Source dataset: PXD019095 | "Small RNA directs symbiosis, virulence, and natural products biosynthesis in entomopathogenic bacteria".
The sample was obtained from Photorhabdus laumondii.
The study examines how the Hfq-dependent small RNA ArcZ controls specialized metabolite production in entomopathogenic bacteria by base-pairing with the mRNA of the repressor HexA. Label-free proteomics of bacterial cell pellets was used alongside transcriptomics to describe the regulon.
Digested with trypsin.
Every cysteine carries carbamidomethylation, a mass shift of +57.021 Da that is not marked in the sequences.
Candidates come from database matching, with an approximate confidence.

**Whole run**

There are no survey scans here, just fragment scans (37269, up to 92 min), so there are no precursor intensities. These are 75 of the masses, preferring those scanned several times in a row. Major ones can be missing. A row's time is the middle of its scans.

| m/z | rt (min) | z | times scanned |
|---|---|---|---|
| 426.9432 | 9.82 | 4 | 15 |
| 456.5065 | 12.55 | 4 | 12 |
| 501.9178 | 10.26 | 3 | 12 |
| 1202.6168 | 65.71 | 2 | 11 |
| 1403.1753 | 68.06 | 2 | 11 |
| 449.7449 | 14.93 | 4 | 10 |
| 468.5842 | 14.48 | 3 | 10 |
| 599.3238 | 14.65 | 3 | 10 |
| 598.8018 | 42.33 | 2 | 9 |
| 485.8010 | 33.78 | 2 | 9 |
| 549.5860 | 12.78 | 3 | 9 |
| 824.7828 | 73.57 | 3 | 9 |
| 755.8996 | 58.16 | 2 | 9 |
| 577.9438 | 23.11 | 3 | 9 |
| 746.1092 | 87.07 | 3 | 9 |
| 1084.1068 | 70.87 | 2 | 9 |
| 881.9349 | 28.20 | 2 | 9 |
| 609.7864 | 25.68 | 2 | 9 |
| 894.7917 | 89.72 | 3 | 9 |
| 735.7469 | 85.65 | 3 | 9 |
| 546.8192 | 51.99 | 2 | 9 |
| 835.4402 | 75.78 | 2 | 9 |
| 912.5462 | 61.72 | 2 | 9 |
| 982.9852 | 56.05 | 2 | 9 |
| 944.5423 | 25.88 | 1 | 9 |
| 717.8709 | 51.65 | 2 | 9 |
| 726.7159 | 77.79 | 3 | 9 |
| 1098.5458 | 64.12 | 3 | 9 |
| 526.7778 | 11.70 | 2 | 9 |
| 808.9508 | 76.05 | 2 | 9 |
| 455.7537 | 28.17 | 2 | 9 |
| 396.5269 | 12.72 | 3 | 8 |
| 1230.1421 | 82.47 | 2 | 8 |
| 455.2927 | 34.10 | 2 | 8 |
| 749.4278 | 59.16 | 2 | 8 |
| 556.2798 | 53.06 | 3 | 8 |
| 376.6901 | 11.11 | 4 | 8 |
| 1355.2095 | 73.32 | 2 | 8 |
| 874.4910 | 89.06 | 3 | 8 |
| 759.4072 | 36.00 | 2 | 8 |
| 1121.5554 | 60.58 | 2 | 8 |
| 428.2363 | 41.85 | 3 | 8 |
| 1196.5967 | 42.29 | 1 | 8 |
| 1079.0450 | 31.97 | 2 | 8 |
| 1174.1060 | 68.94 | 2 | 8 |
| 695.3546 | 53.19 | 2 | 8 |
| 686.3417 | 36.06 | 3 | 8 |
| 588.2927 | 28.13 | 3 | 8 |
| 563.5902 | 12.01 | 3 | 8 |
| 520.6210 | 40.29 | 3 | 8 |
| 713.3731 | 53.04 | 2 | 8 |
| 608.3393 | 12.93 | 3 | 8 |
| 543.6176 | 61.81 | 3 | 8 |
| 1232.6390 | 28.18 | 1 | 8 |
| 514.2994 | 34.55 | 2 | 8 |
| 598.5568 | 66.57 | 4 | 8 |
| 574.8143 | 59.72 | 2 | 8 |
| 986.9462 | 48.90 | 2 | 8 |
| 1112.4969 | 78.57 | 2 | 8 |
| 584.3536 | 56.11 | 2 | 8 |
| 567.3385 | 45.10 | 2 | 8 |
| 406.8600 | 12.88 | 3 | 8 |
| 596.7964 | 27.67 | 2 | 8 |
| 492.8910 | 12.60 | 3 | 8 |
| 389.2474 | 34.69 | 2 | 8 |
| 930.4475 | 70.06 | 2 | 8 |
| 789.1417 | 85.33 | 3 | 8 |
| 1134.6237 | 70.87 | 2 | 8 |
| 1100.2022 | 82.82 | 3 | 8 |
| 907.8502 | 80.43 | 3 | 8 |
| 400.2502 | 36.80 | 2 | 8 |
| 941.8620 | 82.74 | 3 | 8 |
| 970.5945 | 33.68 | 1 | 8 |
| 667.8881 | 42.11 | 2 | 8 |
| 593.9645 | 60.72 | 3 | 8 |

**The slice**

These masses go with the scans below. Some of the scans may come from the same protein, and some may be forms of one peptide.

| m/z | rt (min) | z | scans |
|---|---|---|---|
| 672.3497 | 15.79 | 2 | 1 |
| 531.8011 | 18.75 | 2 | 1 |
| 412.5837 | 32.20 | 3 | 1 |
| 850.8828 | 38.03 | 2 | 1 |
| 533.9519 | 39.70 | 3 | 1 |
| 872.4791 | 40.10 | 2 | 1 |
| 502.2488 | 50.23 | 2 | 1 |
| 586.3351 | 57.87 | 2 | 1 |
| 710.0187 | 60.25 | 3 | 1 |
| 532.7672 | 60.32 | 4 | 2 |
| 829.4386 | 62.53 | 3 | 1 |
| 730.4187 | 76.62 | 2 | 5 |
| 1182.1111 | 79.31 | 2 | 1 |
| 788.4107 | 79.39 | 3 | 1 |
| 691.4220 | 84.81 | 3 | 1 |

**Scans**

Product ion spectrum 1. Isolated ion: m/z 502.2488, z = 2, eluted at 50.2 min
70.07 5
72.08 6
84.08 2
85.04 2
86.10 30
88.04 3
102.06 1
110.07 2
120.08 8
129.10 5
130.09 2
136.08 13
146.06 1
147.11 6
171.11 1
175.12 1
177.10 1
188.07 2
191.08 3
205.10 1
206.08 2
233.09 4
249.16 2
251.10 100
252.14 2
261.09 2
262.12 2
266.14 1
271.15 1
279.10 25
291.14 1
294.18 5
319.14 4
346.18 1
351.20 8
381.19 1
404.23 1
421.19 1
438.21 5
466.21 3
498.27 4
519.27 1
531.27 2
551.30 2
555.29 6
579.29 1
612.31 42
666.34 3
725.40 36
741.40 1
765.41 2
Interpretation: DYLGGFGFK
Certainty: 99%
Source protein: Probable ATP-binding protein YheS (GPY51_12340, A0A6L9JPA9)
Marked peaks:
| m/z | ion |
|---|---|
| 84.08 | imm K-NH3 |
| 86.10 | imm L/I |
| 88.04 | a1 |
| 120.08 | imm F |
| 129.10 | y1-H2O |
| 130.09 | y1-NH3 |
| 136.08 | imm Y |
| 147.11 | y1 |
| 171.11 | LG internal |
| 177.10 | GF-CO internal |
| 205.10 | GF internal |
| 251.10 | a2 |
| 261.09 | b2-H2O |
| 262.12 | GGF internal |
| 279.10 | b2 |
| 294.18 | y2 |
| 319.14 | GGFG internal |
| 351.20 | y3 |
| 498.27 | y4 |
| 555.29 | y5 |
| 612.31 | y6 |
| 725.40 | y7 |

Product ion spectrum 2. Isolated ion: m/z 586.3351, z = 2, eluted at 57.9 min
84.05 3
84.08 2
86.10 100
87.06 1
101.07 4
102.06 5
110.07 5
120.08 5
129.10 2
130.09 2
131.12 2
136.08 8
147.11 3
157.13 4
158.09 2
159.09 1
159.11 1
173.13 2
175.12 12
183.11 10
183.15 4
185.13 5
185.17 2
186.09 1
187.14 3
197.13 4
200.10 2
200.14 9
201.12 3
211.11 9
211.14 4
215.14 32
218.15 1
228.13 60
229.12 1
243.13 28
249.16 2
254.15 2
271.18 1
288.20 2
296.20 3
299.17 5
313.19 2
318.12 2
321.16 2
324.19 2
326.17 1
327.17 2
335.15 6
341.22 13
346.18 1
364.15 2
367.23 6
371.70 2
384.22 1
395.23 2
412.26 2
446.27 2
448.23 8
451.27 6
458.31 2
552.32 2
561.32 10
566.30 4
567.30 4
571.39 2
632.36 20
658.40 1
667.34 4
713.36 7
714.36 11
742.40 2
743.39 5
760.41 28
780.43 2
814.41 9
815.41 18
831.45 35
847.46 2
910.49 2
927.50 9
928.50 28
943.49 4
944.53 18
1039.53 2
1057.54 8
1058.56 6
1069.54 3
Interpretation: LNLAQALLCR
Certainty: 99%
Source protein: Probable ATP-binding protein YheS (GPY51_12340, A0A6L9JPA9)
Marked peaks:
| m/z | ion |
|---|---|
| 84.05 | imm Q-NH3 |
| 86.10 | imm L/I |
| 87.06 | imm N |
| 101.07 | imm Q |
| 157.13 | LA-CO internal |
| 158.09 | y1-NH3 |
| 175.12 | y1 |
| 185.13 | LA internal |
| 200.10 | AQ internal |
| 200.14 | a2 |
| 211.11 | b2-NH3 |
| 228.13 | b2 |
| 299.17 | NLA internal |
| 313.19 | LAQ internal |
| 318.12 | y2-NH3 |
| 324.19 | b3-NH3 |
| 335.15 | y2 |
| 341.22 | b3 |
| 384.22 | LAQA internal |
| 395.23 | b4-NH3 |
| 412.26 | b4 |
| 448.23 | y3 |
| 561.32 | y4 |
| 632.36 | y5 |
| 743.39 | y6-NH3 |
| 760.41 | y6 |
| 831.45 | y7 |
| 944.53 | y8 |

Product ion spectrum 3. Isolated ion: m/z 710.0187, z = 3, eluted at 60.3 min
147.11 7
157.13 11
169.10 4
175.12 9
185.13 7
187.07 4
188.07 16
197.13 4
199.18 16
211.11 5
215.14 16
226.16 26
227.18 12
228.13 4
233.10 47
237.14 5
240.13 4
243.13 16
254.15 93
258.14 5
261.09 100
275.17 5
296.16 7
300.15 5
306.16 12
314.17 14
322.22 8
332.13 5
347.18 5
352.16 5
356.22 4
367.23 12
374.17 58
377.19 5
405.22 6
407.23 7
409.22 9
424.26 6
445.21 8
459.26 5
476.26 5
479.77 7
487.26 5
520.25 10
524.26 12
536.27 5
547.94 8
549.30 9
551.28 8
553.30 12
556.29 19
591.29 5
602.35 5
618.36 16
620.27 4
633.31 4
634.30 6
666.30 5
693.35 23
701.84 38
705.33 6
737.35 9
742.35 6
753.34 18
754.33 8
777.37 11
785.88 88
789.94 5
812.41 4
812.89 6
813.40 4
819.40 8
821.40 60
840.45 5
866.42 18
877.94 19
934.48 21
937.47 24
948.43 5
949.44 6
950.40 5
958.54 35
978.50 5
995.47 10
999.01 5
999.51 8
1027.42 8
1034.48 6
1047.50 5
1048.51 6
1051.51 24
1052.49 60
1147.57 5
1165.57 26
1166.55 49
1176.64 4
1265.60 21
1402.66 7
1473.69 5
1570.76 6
Interpretation: MELIAPAHVDNPFHFSFR
Certainty: 99%
Source protein: Probable ATP-binding protein YheS (GPY51_12340, A0A6L9JPA9)
Marked peaks:
| m/z | ion |
|---|---|
| 157.13 | IA-CO internal |
| 169.10 | AP internal |
| 175.12 | y1 |
| 185.13 | IA internal |
| 199.18 | LI-CO internal |
| 215.14 | EL-CO internal |
| 227.18 | LI internal |
| 233.10 | a2 |
| 237.14 | HV internal |
| 240.13 | APA internal |
| 243.13 | EL internal |
| 261.09 | b2 |
| 306.16 | PAH internal |
| 347.18 | y5++ |
| 352.16 | HVD internal |
| 356.22 | ELI internal |
| 374.17 | b3 |
| 377.19 | APAH internal |
| 405.22 | PAHV internal |
| 409.22 | y3 |
| 459.26 | a4 |
| 487.26 | b4 |
| 520.25 | PAHVD internal |
| 556.29 | y4 |
| 633.31 | y10++ |
| 634.30 | PAHVDN internal |
| 693.35 | y5 |
| 701.84 | y11++ |
| 737.35 | y12++ |
| 777.37 | y13-NH3++ |
| 785.88 | y13++ |
| 812.89 | y14-NH3++ |
| 813.40 | y14-NH3++ M+1 |
| 821.40 | y14++ |
| 877.94 | y15++ |
| 934.48 | y16++ |
| 937.47 | y7 |
| 999.01 | y17++ |
| 999.51 | y17++ M+1 |
| 1034.48 | y8-NH3 |
| 1051.51 | y8 |
| 1166.55 | y9 |
| 1265.60 | y10 |
| 1402.66 | y11 |
| 1473.69 | y12 |
| 1570.76 | y13 |

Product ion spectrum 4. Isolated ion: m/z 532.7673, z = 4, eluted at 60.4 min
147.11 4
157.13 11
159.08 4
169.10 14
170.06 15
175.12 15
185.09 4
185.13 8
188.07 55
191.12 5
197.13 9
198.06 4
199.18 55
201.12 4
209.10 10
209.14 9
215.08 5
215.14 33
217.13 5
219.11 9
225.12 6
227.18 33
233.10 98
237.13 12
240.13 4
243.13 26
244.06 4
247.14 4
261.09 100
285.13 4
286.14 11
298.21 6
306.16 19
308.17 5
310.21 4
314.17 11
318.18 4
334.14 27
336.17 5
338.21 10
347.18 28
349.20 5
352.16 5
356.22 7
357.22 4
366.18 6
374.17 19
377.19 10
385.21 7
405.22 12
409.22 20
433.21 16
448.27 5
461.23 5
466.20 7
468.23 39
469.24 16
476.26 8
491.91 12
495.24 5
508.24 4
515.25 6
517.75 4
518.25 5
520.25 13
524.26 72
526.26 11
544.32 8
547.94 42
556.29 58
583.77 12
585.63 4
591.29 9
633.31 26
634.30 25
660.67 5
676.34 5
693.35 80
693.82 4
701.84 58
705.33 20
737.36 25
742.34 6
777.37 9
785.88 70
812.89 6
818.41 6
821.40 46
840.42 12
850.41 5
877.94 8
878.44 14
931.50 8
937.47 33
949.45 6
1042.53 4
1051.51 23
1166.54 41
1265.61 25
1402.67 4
Same neutral mass as scan 3, at another charge and at about the same time. Shared peaks include that scan's y10, y10++, y11, y11++, y12++, y13++, y14++ and y15++.
Interpretation: MELIAPAHVDNPFHFSFR
Certainty: 99%
Source protein: Probable ATP-binding protein YheS (GPY51_12340, A0A6L9JPA9)
Marked peaks:
| m/z | ion |
|---|---|
| 157.13 | IA-CO internal |
| 169.10 | AP internal |
| 175.12 | y1 |
| 185.13 | IA internal |
| 199.18 | LI-CO internal |
| 209.10 | AH internal |
| 209.14 | HV-CO internal |
| 215.14 | EL-CO internal |
| 225.12 | EL-H2O internal |
| 227.18 | LI internal |
| 233.10 | a2 |
| 237.13 | HV internal |
| 240.13 | APA internal |
| 243.13 | EL internal |
| 261.09 | b2 |
| 285.13 | FH internal |
| 298.21 | LIA internal |
| 306.16 | PAH internal |
| 308.17 | AHV internal |
| 338.21 | ELI-H2O internal |
| 347.18 | y5++ |
| 352.16 | HVD internal |
| 356.22 | ELI internal |
| 374.17 | b3 |
| 377.19 | APAH internal |
| 405.22 | PAHV internal |
| 409.22 | y3 |
| 466.20 | HVDN internal |
| 468.23 | y11+++ |
| 469.24 | y7++ |
| 491.91 | y12+++ |
| 517.75 | y8-NH3++ |
| 520.25 | PAHVD internal |
| 524.26 | y13+++ |
| 526.26 | y8++ |
| 547.94 | y14+++ |
| 556.29 | y4 |
| 583.77 | y9++ |
| 585.63 | y15+++ |
| 633.31 | y10++ |
| 634.30 | PAHVDN internal |
| 693.35 | y5 |
| 701.84 | y11++ |
| 737.36 | y12++ |
| 777.37 | y13-NH3++ |
| 785.88 | y13++ |
| 812.89 | y14-NH3++ |
| 821.40 | y14++ |
| 840.42 | y6 |
| 877.94 | y15++ |
| 878.44 | y15++ M+1 |
| 937.47 | y7 |
| 1051.51 | y8 |
| 1166.54 | y9 |
| 1265.61 | y10 |
| 1402.67 | y11 |

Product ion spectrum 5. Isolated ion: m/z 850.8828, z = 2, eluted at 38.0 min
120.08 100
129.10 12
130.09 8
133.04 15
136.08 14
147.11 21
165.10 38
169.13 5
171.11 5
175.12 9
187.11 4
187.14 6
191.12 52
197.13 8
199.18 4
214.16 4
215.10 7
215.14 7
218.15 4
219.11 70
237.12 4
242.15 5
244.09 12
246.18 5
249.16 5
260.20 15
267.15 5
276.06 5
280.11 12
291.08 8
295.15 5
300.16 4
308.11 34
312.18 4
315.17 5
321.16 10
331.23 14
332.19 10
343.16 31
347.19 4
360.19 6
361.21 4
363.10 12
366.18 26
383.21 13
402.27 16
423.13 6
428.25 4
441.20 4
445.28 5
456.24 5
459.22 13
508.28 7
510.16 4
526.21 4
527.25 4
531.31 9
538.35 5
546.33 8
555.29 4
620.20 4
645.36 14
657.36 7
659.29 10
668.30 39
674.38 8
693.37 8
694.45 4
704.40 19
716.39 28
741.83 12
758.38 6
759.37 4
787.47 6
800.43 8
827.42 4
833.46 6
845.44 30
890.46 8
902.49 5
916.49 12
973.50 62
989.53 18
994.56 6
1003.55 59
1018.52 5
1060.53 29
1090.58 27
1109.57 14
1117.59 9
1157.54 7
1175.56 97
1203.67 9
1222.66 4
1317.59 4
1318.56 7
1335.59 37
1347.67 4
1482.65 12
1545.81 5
Interpretation: no reliable match

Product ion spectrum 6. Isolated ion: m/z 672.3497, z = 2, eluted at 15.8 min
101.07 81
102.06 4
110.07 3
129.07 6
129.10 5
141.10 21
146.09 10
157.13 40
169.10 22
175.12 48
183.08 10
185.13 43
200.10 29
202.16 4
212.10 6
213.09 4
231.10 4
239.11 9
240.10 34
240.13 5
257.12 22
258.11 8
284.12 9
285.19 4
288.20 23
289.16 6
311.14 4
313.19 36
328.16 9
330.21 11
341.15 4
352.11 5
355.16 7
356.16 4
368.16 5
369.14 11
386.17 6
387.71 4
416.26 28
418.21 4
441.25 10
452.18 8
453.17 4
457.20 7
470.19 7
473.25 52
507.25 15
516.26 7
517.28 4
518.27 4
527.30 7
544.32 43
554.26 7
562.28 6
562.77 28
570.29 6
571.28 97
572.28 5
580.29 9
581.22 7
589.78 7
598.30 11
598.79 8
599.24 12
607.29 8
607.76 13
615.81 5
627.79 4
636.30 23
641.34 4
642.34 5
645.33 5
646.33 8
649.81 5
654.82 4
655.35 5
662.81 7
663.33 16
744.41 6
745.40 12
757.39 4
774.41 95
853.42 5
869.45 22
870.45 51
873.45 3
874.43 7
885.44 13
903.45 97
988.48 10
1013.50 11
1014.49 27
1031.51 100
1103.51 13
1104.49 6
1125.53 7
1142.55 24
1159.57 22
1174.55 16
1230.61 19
Interpretation: IAQQETEQQLR
Certainty: 99%
Source protein: Probable ATP-binding protein YheS (GPY51_12340, A0A6L9JPA9)
Marked peaks:
| m/z | ion |
|---|---|
| 101.07 | imm Q |
| 102.06 | imm E |
| 157.13 | a2 |
| 175.12 | y1 |
| 185.13 | b2 |
| 200.10 | AQ internal |
| 213.09 | ET-H2O internal |
| 231.10 | ET internal |
| 240.10 | QE-H2O internal |
| 257.12 | QQ internal |
| 258.11 | QE internal |
| 285.19 | a3 |
| 288.20 | y2 |
| 313.19 | b3 |
| 328.16 | AQQ internal |
| 368.16 | QQE-H2O internal |
| 386.17 | QQE internal |
| 387.71 | y6++ |
| 416.26 | y3 |
| 441.25 | b4 |
| 457.20 | AQQE internal |
| 507.25 | y8-H2O++ |
| 516.26 | y8++ |
| 527.30 | y4-NH3 |
| 544.32 | y4 |
| 570.29 | b5 |
| 571.28 | y9-H2O++ |
| 580.29 | y9++ |
| 607.29 | y10-NH3++ |
| 615.81 | y10++ |
| 655.35 | y5-H2O |
| 774.41 | y6 |
| 885.44 | y7-H2O |
| 903.45 | y7 |
| 1013.50 | y8-H2O |
| 1014.49 | y8-NH3 |
| 1031.51 | y8 |
| 1142.55 | y9-NH3 |
| 1159.57 | y9 |
| 1230.61 | y10 |
Another precursor seems to contribute: APADNEVQVENR, 2+, precursor 671.32. Ions: b2 169.10, b3 240.13, y2 289.16, b4 355.16, y3 418.21, y4 517.28, y5 645.33, y6 744.41, y7 873.45

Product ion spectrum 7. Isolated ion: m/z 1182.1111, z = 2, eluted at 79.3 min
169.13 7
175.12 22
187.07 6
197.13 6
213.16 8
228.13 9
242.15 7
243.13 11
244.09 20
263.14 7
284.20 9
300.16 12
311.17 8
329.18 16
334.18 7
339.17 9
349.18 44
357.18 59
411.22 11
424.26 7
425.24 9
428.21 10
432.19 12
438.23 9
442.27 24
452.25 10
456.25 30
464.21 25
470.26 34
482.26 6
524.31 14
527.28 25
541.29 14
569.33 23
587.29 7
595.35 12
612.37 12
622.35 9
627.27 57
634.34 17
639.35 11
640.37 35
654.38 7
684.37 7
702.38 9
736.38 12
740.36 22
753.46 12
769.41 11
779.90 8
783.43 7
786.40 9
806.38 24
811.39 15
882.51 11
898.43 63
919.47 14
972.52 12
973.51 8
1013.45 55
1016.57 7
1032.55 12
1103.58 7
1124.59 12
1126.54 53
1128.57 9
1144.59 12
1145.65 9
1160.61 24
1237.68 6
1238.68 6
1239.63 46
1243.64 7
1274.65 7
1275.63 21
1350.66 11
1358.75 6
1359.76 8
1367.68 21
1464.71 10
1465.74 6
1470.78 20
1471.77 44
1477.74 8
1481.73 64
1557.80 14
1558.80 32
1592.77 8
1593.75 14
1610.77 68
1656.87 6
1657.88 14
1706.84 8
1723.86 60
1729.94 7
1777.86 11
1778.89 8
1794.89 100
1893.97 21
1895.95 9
Interpretation: LGGELVALENQLLDSAIYDSSR
Certainty: 99%
Source protein: Probable ATP-binding protein YheS (GPY51_12340, A0A6L9JPA9)
Marked peaks:
| m/z | ion |
|---|---|
| 175.12 | y1 |
| 187.07 | GE internal |
| 213.16 | LV internal |
| 228.13 | b3 |
| 242.15 | QL internal |
| 243.13 | EL internal |
| 244.09 | EN internal |
| 284.20 | LVA internal |
| 300.16 | GEL internal |
| 329.18 | a4 |
| 339.17 | b4-H2O |
| 349.18 | y3 |
| 357.18 | b4 |
| 428.21 | ALEN internal |
| 442.27 | a5 |
| 452.25 | b5-H2O |
| 464.21 | y4 |
| 470.26 | b5 |
| 569.33 | b6 |
| 612.37 | a7 |
| 622.35 | b7-H2O |
| 627.27 | y5 |
| 640.37 | b7 |
| 740.36 | y6 |
| 753.46 | b8 |
| 811.39 | y7 |
| 898.43 | y8 |
| 1013.45 | y9 |
| 1124.59 | b11 |
| 1126.54 | y10 |
| 1237.68 | b12 |
| 1238.68 | b12 M+1 |
| 1239.63 | y11 |
| 1350.66 | y12-NH3 |
| 1367.68 | y12 |
| 1481.73 | y13 |
| 1592.77 | y14-H2O |
| 1593.75 | y14-NH3 |
| 1610.77 | y14 |
| 1706.84 | y15-NH3 |
| 1723.86 | y15 |
| 1777.86 | y16-NH3 |
| 1778.89 | y16-NH3 M+1 |
| 1794.89 | y16 |
| 1893.97 | y17 |

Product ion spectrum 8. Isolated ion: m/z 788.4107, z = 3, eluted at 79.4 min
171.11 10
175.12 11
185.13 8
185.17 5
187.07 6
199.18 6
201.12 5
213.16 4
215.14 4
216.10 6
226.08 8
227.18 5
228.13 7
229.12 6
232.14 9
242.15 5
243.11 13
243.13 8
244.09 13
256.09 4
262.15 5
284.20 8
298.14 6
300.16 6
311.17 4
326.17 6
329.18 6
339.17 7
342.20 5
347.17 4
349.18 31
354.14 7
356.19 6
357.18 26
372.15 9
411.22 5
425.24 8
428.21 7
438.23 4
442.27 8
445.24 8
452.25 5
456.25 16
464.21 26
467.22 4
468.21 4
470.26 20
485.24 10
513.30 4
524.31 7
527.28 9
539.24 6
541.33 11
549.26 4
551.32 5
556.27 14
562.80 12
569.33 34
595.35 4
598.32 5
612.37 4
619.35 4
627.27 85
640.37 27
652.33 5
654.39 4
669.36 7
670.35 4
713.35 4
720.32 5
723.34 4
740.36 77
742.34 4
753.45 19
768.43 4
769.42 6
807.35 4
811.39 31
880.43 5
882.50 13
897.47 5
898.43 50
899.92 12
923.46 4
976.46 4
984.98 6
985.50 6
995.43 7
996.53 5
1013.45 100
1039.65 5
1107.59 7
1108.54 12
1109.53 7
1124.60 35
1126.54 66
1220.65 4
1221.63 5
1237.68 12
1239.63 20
The same neutral mass as scan 7, at another charge and at about the same time. The peaks in common include that scan's y4, y5, y6, y7, y8, y9, y10 and y11.
Interpretation: LGGELVALENQLLDSAIYDSSR
Certainty: 99%
Source protein: Probable ATP-binding protein YheS (GPY51_12340, A0A6L9JPA9)
Marked peaks:
| m/z | ion |
|---|---|
| 171.11 | b2 |
| 175.12 | y1 |
| 185.13 | AL internal |
| 185.17 | LV-CO internal |
| 187.07 | GE internal |
| 199.18 | LL-CO internal |
| 201.12 | LD-CO internal |
| 213.16 | LV internal |
| 215.14 | EL-CO internal |
| 216.10 | EN-CO internal |
| 226.08 | EN-H2O internal |
| 227.18 | LL internal |
| 228.13 | b3 |
| 229.12 | LD internal |
| 242.15 | QL internal |
| 243.11 | NQ internal |
| 243.13 | EL internal |
| 244.09 | EN internal |
| 262.15 | y2 |
| 284.20 | LVA internal |
| 300.16 | GEL internal |
| 329.18 | a4 |
| 339.17 | b4-H2O |
| 342.20 | ELV internal |
| 349.18 | y3 |
| 354.14 | ENQ-H2O internal |
| 356.19 | NQL internal |
| 357.18 | b4 |
| 372.15 | ENQ internal |
| 442.27 | a5 |
| 452.25 | b5-H2O |
| 464.21 | y4 |
| 470.26 | b5 |
| 485.24 | LENQ internal |
| 541.33 | a6 |
| 551.32 | b6-H2O |
| 569.33 | b6 |
| 612.37 | a7 |
| 627.27 | y5 |
| 640.37 | b7 |
| 723.34 | y6-NH3 |
| 740.36 | y6 |
| 753.45 | b8 |
| 811.39 | y7 |
| 882.50 | b9 |
| 898.43 | y8 |
| 1013.45 | y9 |
| 1124.60 | b11 |
| 1126.54 | y10 |
| 1220.65 | b12-NH3 |
| 1237.68 | b12 |
| 1239.63 | y11 |

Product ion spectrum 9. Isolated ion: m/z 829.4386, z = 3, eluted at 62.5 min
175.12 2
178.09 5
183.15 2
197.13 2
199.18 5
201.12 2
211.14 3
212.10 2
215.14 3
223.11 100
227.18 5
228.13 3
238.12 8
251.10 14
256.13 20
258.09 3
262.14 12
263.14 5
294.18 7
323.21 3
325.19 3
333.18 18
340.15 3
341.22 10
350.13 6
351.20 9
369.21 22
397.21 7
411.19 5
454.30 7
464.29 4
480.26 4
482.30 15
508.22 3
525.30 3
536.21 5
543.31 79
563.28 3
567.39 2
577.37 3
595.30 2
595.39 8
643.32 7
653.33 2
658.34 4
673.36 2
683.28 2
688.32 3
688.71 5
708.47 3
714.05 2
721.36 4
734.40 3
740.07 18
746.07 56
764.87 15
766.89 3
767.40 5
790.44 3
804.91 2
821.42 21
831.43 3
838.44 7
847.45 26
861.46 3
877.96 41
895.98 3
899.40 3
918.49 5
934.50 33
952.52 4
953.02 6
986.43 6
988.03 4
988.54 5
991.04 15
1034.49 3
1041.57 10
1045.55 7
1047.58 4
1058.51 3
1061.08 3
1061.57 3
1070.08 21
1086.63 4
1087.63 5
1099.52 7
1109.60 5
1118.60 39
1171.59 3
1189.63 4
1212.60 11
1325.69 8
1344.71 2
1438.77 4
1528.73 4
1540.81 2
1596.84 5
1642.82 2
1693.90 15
Interpretation: SYPGTLILISHDRDFLDPIADK
Certainty: 99%
Source protein: Probable ATP-binding protein YheS (GPY51_12340, A0A6L9JPA9)
Marked peaks:
| m/z | ion |
|---|---|
| 183.15 | PI-CO internal |
| 197.13 | TL-H2O internal |
| 199.18 | LI-CO internal |
| 201.12 | IS internal |
| 211.14 | PI internal |
| 215.14 | TL internal |
| 223.11 | a2 |
| 227.18 | LI internal |
| 238.12 | PGT-H2O internal |
| 251.10 | b2 |
| 256.13 | PGT internal |
| 262.14 | y2 |
| 263.14 | y2 M+1 |
| 333.18 | y3 |
| 369.21 | PGTL internal |
| 397.21 | DPIA internal |
| 482.30 | PGTLI internal |
| 525.30 | y5-H2O |
| 543.31 | y5 |
| 595.39 | PGTLIL internal |
| 658.34 | y6 |
| 721.36 | y12++ |
| 746.07 | y20+++ |
| 764.87 | y13++ |
| 821.42 | y14++ |
| 877.96 | y15++ |
| 918.49 | y8 |
| 934.50 | y16++ |
| 991.04 | y17++ |
| 1041.57 | y18++ |
| 1061.08 | y19-H2O++ |
| 1061.57 | y19-NH3++ |
| 1070.08 | y19++ |
| 1109.60 | y20-H2O++ |
| 1118.60 | y20++ |
| 1189.63 | y10 |
| 1528.73 | y13 |

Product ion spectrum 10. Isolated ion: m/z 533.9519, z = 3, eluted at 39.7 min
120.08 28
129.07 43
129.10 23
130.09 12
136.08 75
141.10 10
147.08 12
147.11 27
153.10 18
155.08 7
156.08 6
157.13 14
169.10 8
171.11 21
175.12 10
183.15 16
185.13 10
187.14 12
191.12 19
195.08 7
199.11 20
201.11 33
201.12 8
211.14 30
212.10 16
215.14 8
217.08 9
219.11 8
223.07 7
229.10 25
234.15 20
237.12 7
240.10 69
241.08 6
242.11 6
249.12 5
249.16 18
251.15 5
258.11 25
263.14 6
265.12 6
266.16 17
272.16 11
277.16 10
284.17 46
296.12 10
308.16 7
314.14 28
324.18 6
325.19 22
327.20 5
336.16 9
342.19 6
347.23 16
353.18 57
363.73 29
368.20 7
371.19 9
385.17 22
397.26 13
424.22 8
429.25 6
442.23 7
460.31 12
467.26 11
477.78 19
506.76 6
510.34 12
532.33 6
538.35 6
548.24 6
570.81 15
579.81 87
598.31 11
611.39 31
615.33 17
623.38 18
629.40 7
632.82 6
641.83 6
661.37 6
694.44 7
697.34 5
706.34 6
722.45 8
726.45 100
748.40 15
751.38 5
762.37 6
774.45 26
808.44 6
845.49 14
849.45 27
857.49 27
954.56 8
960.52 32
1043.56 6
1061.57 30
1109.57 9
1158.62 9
Interpretation: EQLAPTDAYTLIHK
Certainty: 99%
Source protein: Transcriptional regulator (GPY51_00820, A0A6L9JM46)
Marked peaks:
| m/z | ion |
|---|---|
| 129.10 | y1-H2O |
| 130.09 | y1-NH3 |
| 136.08 | imm Y |
| 147.11 | y1 |
| 240.10 | b2-H2O |
| 241.08 | b2-NH3 |
| 258.11 | b2 |
| 266.16 | y2-H2O |
| 284.17 | y2 |
| 296.12 | PTD-H2O internal |
| 314.14 | PTD internal |
| 336.16 | AYT internal |
| 353.18 | b3-H2O |
| 371.19 | b3 |
| 385.17 | APTD internal |
| 397.26 | y3 |
| 424.22 | b4-H2O |
| 442.23 | b4 |
| 510.34 | y4 |
| 548.24 | PTDAY internal |
| 570.81 | y10-H2O++ |
| 579.81 | y10++ |
| 611.39 | y5 |
| 615.33 | y11++ |
| 774.45 | y6 |
| 845.49 | y7 |
| 960.52 | y8 |
| 1043.56 | y9-H2O |
| 1061.57 | y9 |
| 1158.62 | y10 |

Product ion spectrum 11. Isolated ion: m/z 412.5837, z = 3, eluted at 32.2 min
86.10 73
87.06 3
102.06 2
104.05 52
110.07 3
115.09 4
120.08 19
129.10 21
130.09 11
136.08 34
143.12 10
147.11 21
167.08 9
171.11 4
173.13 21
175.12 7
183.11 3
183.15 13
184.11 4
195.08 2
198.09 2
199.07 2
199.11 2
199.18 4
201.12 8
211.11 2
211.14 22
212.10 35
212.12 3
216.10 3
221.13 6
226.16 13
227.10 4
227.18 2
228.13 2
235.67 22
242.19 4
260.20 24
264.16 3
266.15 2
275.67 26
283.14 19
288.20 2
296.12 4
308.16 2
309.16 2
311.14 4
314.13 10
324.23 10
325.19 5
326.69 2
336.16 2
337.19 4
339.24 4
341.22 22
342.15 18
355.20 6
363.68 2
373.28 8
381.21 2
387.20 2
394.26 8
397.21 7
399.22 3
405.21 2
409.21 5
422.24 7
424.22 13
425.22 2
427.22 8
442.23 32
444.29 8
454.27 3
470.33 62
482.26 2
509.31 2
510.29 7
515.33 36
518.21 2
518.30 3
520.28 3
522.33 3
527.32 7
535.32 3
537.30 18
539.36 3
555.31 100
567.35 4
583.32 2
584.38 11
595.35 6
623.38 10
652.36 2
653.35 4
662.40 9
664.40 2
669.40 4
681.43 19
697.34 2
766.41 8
Interpretation: KPESLPNPLLK
Certainty: 99%
Source protein: Probable ATP-binding protein YheS (GPY51_12340, A0A6L9JPA9)
Marked peaks:
| m/z | ion |
|---|---|
| 86.10 | imm L/I |
| 87.06 | imm N |
| 102.06 | imm E |
| 129.10 | y1-H2O |
| 130.09 | y1-NH3 |
| 147.11 | y1 |
| 173.13 | SL-CO internal |
| 183.11 | SL-H2O internal |
| 183.15 | LP-CO internal |
| 184.11 | PN-CO internal |
| 199.11 | PE-CO internal |
| 199.18 | LL-CO internal |
| 201.12 | SL internal |
| 211.14 | LP internal |
| 212.10 | PN internal |
| 226.16 | b2 |
| 227.10 | PE internal |
| 227.18 | LL internal |
| 235.67 | y4++ |
| 242.19 | y2-H2O |
| 260.20 | y2 |
| 296.12 | PES-H2O internal |
| 309.16 | PNP internal |
| 314.13 | PES internal |
| 324.23 | PLL internal |
| 325.19 | LPN internal |
| 326.69 | b6++ |
| 337.19 | b3-H2O |
| 341.22 | y6++ |
| 355.20 | b3 |
| 373.28 | y3 |
| 422.24 | LPNP internal |
| 424.22 | b4-H2O |
| 425.22 | b4-H2O M+1 |
| 427.22 | PESL internal |
| 442.23 | b4 |
| 470.33 | y4 |
| 527.32 | a5 |
| 535.32 | PNPLL internal |
| 537.30 | b5-H2O |
| 555.31 | b5 |
| 567.35 | y5-NH3 |
| 584.38 | y5 |
| 664.40 | y6-NH3 |
| 681.43 | y6 |
| 766.41 | b7 |

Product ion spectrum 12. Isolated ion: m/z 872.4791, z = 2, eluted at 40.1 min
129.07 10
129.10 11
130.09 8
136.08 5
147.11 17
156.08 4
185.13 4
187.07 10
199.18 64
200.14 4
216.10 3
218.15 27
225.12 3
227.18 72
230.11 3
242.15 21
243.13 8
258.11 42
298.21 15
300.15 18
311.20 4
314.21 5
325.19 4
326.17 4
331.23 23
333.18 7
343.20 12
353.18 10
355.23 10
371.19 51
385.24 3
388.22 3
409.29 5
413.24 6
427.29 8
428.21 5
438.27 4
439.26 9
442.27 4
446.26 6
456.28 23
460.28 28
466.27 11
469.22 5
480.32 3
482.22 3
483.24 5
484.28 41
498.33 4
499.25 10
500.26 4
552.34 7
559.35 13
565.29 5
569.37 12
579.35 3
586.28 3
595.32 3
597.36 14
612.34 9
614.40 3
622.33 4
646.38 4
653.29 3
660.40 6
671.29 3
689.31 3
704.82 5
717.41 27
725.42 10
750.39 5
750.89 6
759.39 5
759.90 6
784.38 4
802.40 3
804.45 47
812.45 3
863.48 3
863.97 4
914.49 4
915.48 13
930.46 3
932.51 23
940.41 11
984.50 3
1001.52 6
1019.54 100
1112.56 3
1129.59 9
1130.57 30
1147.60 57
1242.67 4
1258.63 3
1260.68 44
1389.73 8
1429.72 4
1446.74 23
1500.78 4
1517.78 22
Interpretation: LLAGELQSQSGTVELAK
Certainty: 99%
Source protein: Probable ATP-binding protein YheS (GPY51_12340, A0A6L9JPA9)
Marked peaks:
| m/z | ion |
|---|---|
| 129.07 | AG internal |
| 129.10 | y1-H2O |
| 130.09 | y1-NH3 |
| 147.11 | y1 |
| 185.13 | LA internal |
| 187.07 | GE internal |
| 199.18 | a2 |
| 200.14 | y2-H2O |
| 216.10 | QS internal |
| 218.15 | y2 |
| 225.12 | EL-H2O internal |
| 227.18 | b2 |
| 242.15 | LQ internal |
| 243.13 | EL internal |
| 258.11 | AGE internal |
| 298.21 | b3 |
| 300.15 | GEL internal |
| 314.21 | y3-NH3 |
| 331.23 | y3 |
| 353.18 | ELQ-H2O internal |
| 355.23 | b4 |
| 371.19 | ELQ internal |
| 413.24 | VELA internal |
| 428.21 | GELQ internal |
| 442.27 | y4-H2O |
| 456.28 | a5 |
| 460.28 | y4 |
| 466.27 | b5-H2O |
| 484.28 | b5 |
| 559.35 | y5 |
| 565.29 | y11-H2O++ |
| 569.37 | a6 |
| 579.35 | b6-H2O |
| 597.36 | b6 |
| 622.33 | y12-NH3++ |
| 660.40 | y6 |
| 717.41 | y7 |
| 725.42 | b7 |
| 750.39 | y15-H2O++ |
| 750.89 | y15-NH3++ |
| 759.39 | y15++ |
| 759.90 | y15++ M+1 |
| 804.45 | y8 |
| 812.45 | b8 |
| 863.48 | precursor-H2O++ |
| 863.97 | precursor-NH3++ |
| 914.49 | y9-H2O |
| 915.48 | y9-NH3 |
| 932.51 | y9 |
| 1001.52 | y10-H2O |
| 1019.54 | y10 |
| 1129.59 | y11-H2O |
| 1130.57 | y11-NH3 |
| 1147.60 | y11 |
| 1242.67 | y12-H2O |
| 1260.68 | y12 |
| 1389.73 | y13 |
| 1429.72 | y14-NH3 |
| 1446.74 | y14 |
| 1517.78 | y15 |

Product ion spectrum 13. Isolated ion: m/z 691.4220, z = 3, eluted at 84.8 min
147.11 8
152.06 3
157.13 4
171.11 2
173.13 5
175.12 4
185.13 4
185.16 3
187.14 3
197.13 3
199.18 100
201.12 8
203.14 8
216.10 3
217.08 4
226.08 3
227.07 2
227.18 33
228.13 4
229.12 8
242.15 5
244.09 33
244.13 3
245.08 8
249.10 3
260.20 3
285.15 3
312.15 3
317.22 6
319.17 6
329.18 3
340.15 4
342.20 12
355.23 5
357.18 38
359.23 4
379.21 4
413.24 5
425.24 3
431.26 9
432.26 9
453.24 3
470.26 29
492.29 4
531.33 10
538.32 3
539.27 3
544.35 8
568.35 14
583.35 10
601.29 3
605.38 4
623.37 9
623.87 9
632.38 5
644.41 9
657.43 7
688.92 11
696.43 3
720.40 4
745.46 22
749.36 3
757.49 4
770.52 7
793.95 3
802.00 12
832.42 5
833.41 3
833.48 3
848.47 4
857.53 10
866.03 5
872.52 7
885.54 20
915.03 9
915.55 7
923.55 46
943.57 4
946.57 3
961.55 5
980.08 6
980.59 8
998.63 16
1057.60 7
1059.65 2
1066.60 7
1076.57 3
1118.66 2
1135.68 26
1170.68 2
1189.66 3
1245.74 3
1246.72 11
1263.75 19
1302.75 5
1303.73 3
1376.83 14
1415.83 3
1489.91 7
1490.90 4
Interpretation: LIDQILIQHIDLLLNGLK
Certainty: 99%
Source protein: Transcriptional regulator (GPY51_00820, A0A6L9JM46)
Marked peaks:
| m/z | ion |
|---|---|
| 147.11 | y1 |
| 171.11 | GL internal |
| 199.18 | a2 |
| 201.12 | ID-CO internal |
| 216.10 | DQ-CO internal |
| 227.18 | b2 |
| 228.13 | LN internal |
| 229.12 | ID internal |
| 242.15 | QI internal |
| 244.09 | DQ internal |
| 260.20 | y2 |
| 285.15 | LNG internal |
| 317.22 | y3 |
| 342.20 | b3 |
| 355.23 | QIL internal |
| 357.18 | IDQ internal |
| 379.21 | IQH internal |
| 431.26 | y4 |
| 453.24 | b4-NH3 |
| 470.26 | b4 |
| 492.29 | LIQH internal |
| 544.35 | y5 |
| 568.35 | y10++ |
| 583.35 | b5 |
| 623.37 | y11-H2O++ |
| 623.87 | y11-NH3++ |
| 632.38 | y11++ |
| 657.43 | y6 |
| 688.92 | y12++ |
| 696.43 | b6 |
| 745.46 | y13++ |
| 770.52 | y7 |
| 802.00 | y14++ |
| 857.53 | y15-NH3++ |
| 866.03 | y15++ |
| 885.54 | y8 |
| 915.03 | y16-NH3++ |
| 915.55 | y16-NH3++ M+1 |
| 923.55 | y16++ |
| 980.08 | y17++ |
| 980.59 | y17++ M+1 |
| 998.63 | y9 |
| 1057.60 | b9-NH3 |
| 1118.66 | y10-NH3 |
| 1135.68 | y10 |
| 1170.68 | b10-NH3 |
| 1245.74 | y11-H2O |
| 1246.72 | y11-NH3 |
| 1263.75 | y11 |
| 1302.75 | b11 |
| 1303.73 | b11 M+1 |
| 1376.83 | y12 |
| 1415.83 | b12 |
| 1489.91 | y13 |
| 1490.90 | y13 M+1 |

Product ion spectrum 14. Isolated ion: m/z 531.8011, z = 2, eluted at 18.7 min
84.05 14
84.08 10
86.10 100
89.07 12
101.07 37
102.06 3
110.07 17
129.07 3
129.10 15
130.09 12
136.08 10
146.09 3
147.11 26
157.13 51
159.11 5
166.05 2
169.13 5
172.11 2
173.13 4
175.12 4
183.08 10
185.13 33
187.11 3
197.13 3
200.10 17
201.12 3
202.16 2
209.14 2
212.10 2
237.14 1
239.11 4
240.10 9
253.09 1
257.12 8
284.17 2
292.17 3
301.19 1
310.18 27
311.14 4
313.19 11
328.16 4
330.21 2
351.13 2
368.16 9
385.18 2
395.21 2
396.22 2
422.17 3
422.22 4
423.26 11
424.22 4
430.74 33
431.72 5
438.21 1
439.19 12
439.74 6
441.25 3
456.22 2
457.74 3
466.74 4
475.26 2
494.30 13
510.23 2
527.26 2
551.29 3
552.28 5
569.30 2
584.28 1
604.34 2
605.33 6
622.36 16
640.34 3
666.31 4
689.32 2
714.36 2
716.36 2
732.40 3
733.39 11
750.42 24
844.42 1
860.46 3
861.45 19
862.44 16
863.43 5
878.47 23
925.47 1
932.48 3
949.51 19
Interpretation: LAQQQALYK
Certainty: 99%
Source protein: Probable ATP-binding protein YheS (GPY51_12340, A0A6L9JPA9)
Marked peaks:
| m/z | ion |
|---|---|
| 84.05 | imm Q-NH3 |
| 84.08 | imm K-NH3 |
| 86.10 | imm L/I |
| 101.07 | imm Q |
| 129.10 | y1-H2O |
| 130.09 | y1-NH3 |
| 136.08 | imm Y |
| 147.11 | y1 |
| 157.13 | a2 |
| 172.11 | AQ-CO internal |
| 185.13 | b2 |
| 200.10 | AQ internal |
| 257.12 | QQ internal |
| 292.17 | y2-H2O |
| 310.18 | y2 |
| 313.19 | b3 |
| 328.16 | AQQ internal |
| 385.18 | QQQ internal |
| 423.26 | y3 |
| 424.22 | b4-NH3 |
| 439.74 | y7++ |
| 441.25 | b4 |
| 456.22 | AQQQ internal |
| 466.74 | y8-NH3++ |
| 475.26 | y8++ |
| 494.30 | y4 |
| 551.29 | b5-H2O |
| 552.28 | b5-NH3 |
| 569.30 | b5 |
| 605.33 | y5-NH3 |
| 622.36 | y5 |
| 640.34 | b6 |
| 733.39 | y6-NH3 |
| 750.42 | y6 |
| 861.45 | y7-NH3 |
| 862.44 | y7-NH3 M+1 |
| 878.47 | y7 |
| 932.48 | y8-NH3 |
| 949.51 | y8 |

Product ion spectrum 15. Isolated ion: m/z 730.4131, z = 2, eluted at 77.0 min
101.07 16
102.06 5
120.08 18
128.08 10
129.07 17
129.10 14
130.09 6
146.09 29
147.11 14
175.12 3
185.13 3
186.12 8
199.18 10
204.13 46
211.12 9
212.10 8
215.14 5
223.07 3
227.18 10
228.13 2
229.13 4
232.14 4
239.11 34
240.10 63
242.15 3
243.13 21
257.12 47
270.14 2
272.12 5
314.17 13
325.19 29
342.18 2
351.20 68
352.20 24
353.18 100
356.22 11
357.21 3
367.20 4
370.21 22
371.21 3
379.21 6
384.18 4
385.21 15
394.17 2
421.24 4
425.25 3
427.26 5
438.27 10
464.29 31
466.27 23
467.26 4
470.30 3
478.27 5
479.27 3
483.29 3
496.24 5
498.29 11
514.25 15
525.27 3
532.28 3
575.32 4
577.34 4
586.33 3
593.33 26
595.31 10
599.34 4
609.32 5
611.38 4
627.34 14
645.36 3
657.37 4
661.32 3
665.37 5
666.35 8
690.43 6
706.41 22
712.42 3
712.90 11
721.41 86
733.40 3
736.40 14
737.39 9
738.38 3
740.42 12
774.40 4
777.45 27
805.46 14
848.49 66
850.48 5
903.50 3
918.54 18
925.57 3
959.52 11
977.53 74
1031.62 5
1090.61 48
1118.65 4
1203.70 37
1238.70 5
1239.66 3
Interpretation: QQLLEAALEIFGK
Certainty: 99%
Source protein: Transcriptional regulator (GPY51_00820, A0A6L9JM46)
Marked peaks:
| m/z | ion |
|---|---|
| 101.07 | a1 |
| 102.06 | imm E |
| 120.08 | imm F |
| 129.10 | y1-H2O |
| 130.09 | y1-NH3 |
| 147.11 | y1 |
| 185.13 | AL internal |
| 186.12 | y2-H2O |
| 199.18 | LL-CO internal |
| 204.13 | y2 |
| 215.14 | LE-CO internal |
| 227.18 | LL internal |
| 229.13 | a2 |
| 239.11 | b2-H2O |
| 240.10 | b2-NH3 |
| 242.15 | QL internal |
| 243.13 | LE internal |
| 257.12 | b2 |
| 272.12 | EAA internal |
| 314.17 | LEA internal |
| 351.20 | y3 |
| 352.20 | b3-H2O |
| 353.18 | b3-NH3 |
| 356.22 | LLE internal |
| 357.21 | LLE internal M+1 |
| 370.21 | b3 |
| 371.21 | b3 M+1 |
| 385.21 | LEAA internal |
| 427.26 | LLEA internal |
| 464.29 | y4 |
| 466.27 | b4-NH3 |
| 467.26 | b4-NH3 M+1 |
| 483.29 | b4 |
| 575.32 | y5-H2O |
| 593.33 | y5 |
| 595.31 | b5-NH3 |
| 657.37 | y12-H2O++ |
| 665.37 | b6-H2O |
| 666.35 | b6-NH3 |
| 706.41 | y6 |
| 721.41 | precursor-H2O++ |
| 736.40 | b7-H2O |
| 737.39 | b7-NH3 |
| 738.38 | b7-NH3 M+1 |
| 777.45 | y7 |
| 848.49 | y8 |
| 959.52 | y9-H2O |
| 977.53 | y9 |
| 1090.61 | y10 |
| 1203.70 | y11 |
| 1239.66 | b11-NH3 |
Another precursor seems to contribute: LGGNSLLDLVVFGR, 2+, precursor 730.42. Ions: y1 175.12, b3 228.13, y2 232.14, b4 342.18, y3 379.21, y4 478.27, y5 577.34, y6 690.43, y7 805.46, y8 918.54, y9 1031.62, y10 1118.65

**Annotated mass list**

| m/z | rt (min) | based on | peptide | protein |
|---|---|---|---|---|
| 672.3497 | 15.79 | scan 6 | IAQQETEQQLR | Probable ATP-binding protein YheS (A0A6L9JPA9) |
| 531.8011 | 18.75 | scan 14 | LAQQQALYK | Probable ATP-binding protein YheS (A0A6L9JPA9) |
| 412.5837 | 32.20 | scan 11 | KPESLPNPLLK | Probable ATP-binding protein YheS (A0A6L9JPA9) |
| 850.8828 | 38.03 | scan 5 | no label | - |
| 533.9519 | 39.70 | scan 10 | EQLAPTDAYTLIHK | Transcriptional regulator (A0A6L9JM46) |
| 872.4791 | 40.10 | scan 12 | LLAGELQSQSGTVELAK | Probable ATP-binding protein YheS (A0A6L9JPA9) |
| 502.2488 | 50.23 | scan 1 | DYLGGFGFK | Probable ATP-binding protein YheS (A0A6L9JPA9) |
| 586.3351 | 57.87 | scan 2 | LNLAQALLCR | Probable ATP-binding protein YheS (A0A6L9JPA9) |
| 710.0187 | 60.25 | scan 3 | MELIAPAHVDNPFHFSFR | Probable ATP-binding protein YheS (A0A6L9JPA9) |
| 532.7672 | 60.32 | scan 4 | MELIAPAHVDNPFHFSFR | Probable ATP-binding protein YheS (A0A6L9JPA9) |
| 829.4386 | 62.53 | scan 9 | SYPGTLILISHDRDFLDPIADK | Probable ATP-binding protein YheS (A0A6L9JPA9) |
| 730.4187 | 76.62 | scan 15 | QQLLEAALEIFGK | Transcriptional regulator (A0A6L9JM46) |
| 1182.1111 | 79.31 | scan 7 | LGGELVALENQLLDSAIYDSSR | Probable ATP-binding protein YheS (A0A6L9JPA9) |
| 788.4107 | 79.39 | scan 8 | LGGELVALENQLLDSAIYDSSR | Probable ATP-binding protein YheS (A0A6L9JPA9) |
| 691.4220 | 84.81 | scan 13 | LIDQILIQHIDLLLNGLK | Transcriptional regulator (A0A6L9JM46) |

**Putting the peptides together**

- Scans 1, 2, 3, 4, 6, 7, 8, 9, 11, 12 and 14: 9 peptides of Probable ATP-binding protein YheS (GPY51_12340, A0A6L9JPA9). These scans cover residues 158-167, 194-215, 242-250, 286-314, 357-373, 401-420 and 579-600 of its 640 residues.
- Scans 10, 13 and 15: 3 peptides of Transcriptional regulator (GPY51_00820, A0A6L9JM46). These scans cover residues 16-28, 128-141 and 205-222 of its 228 residues.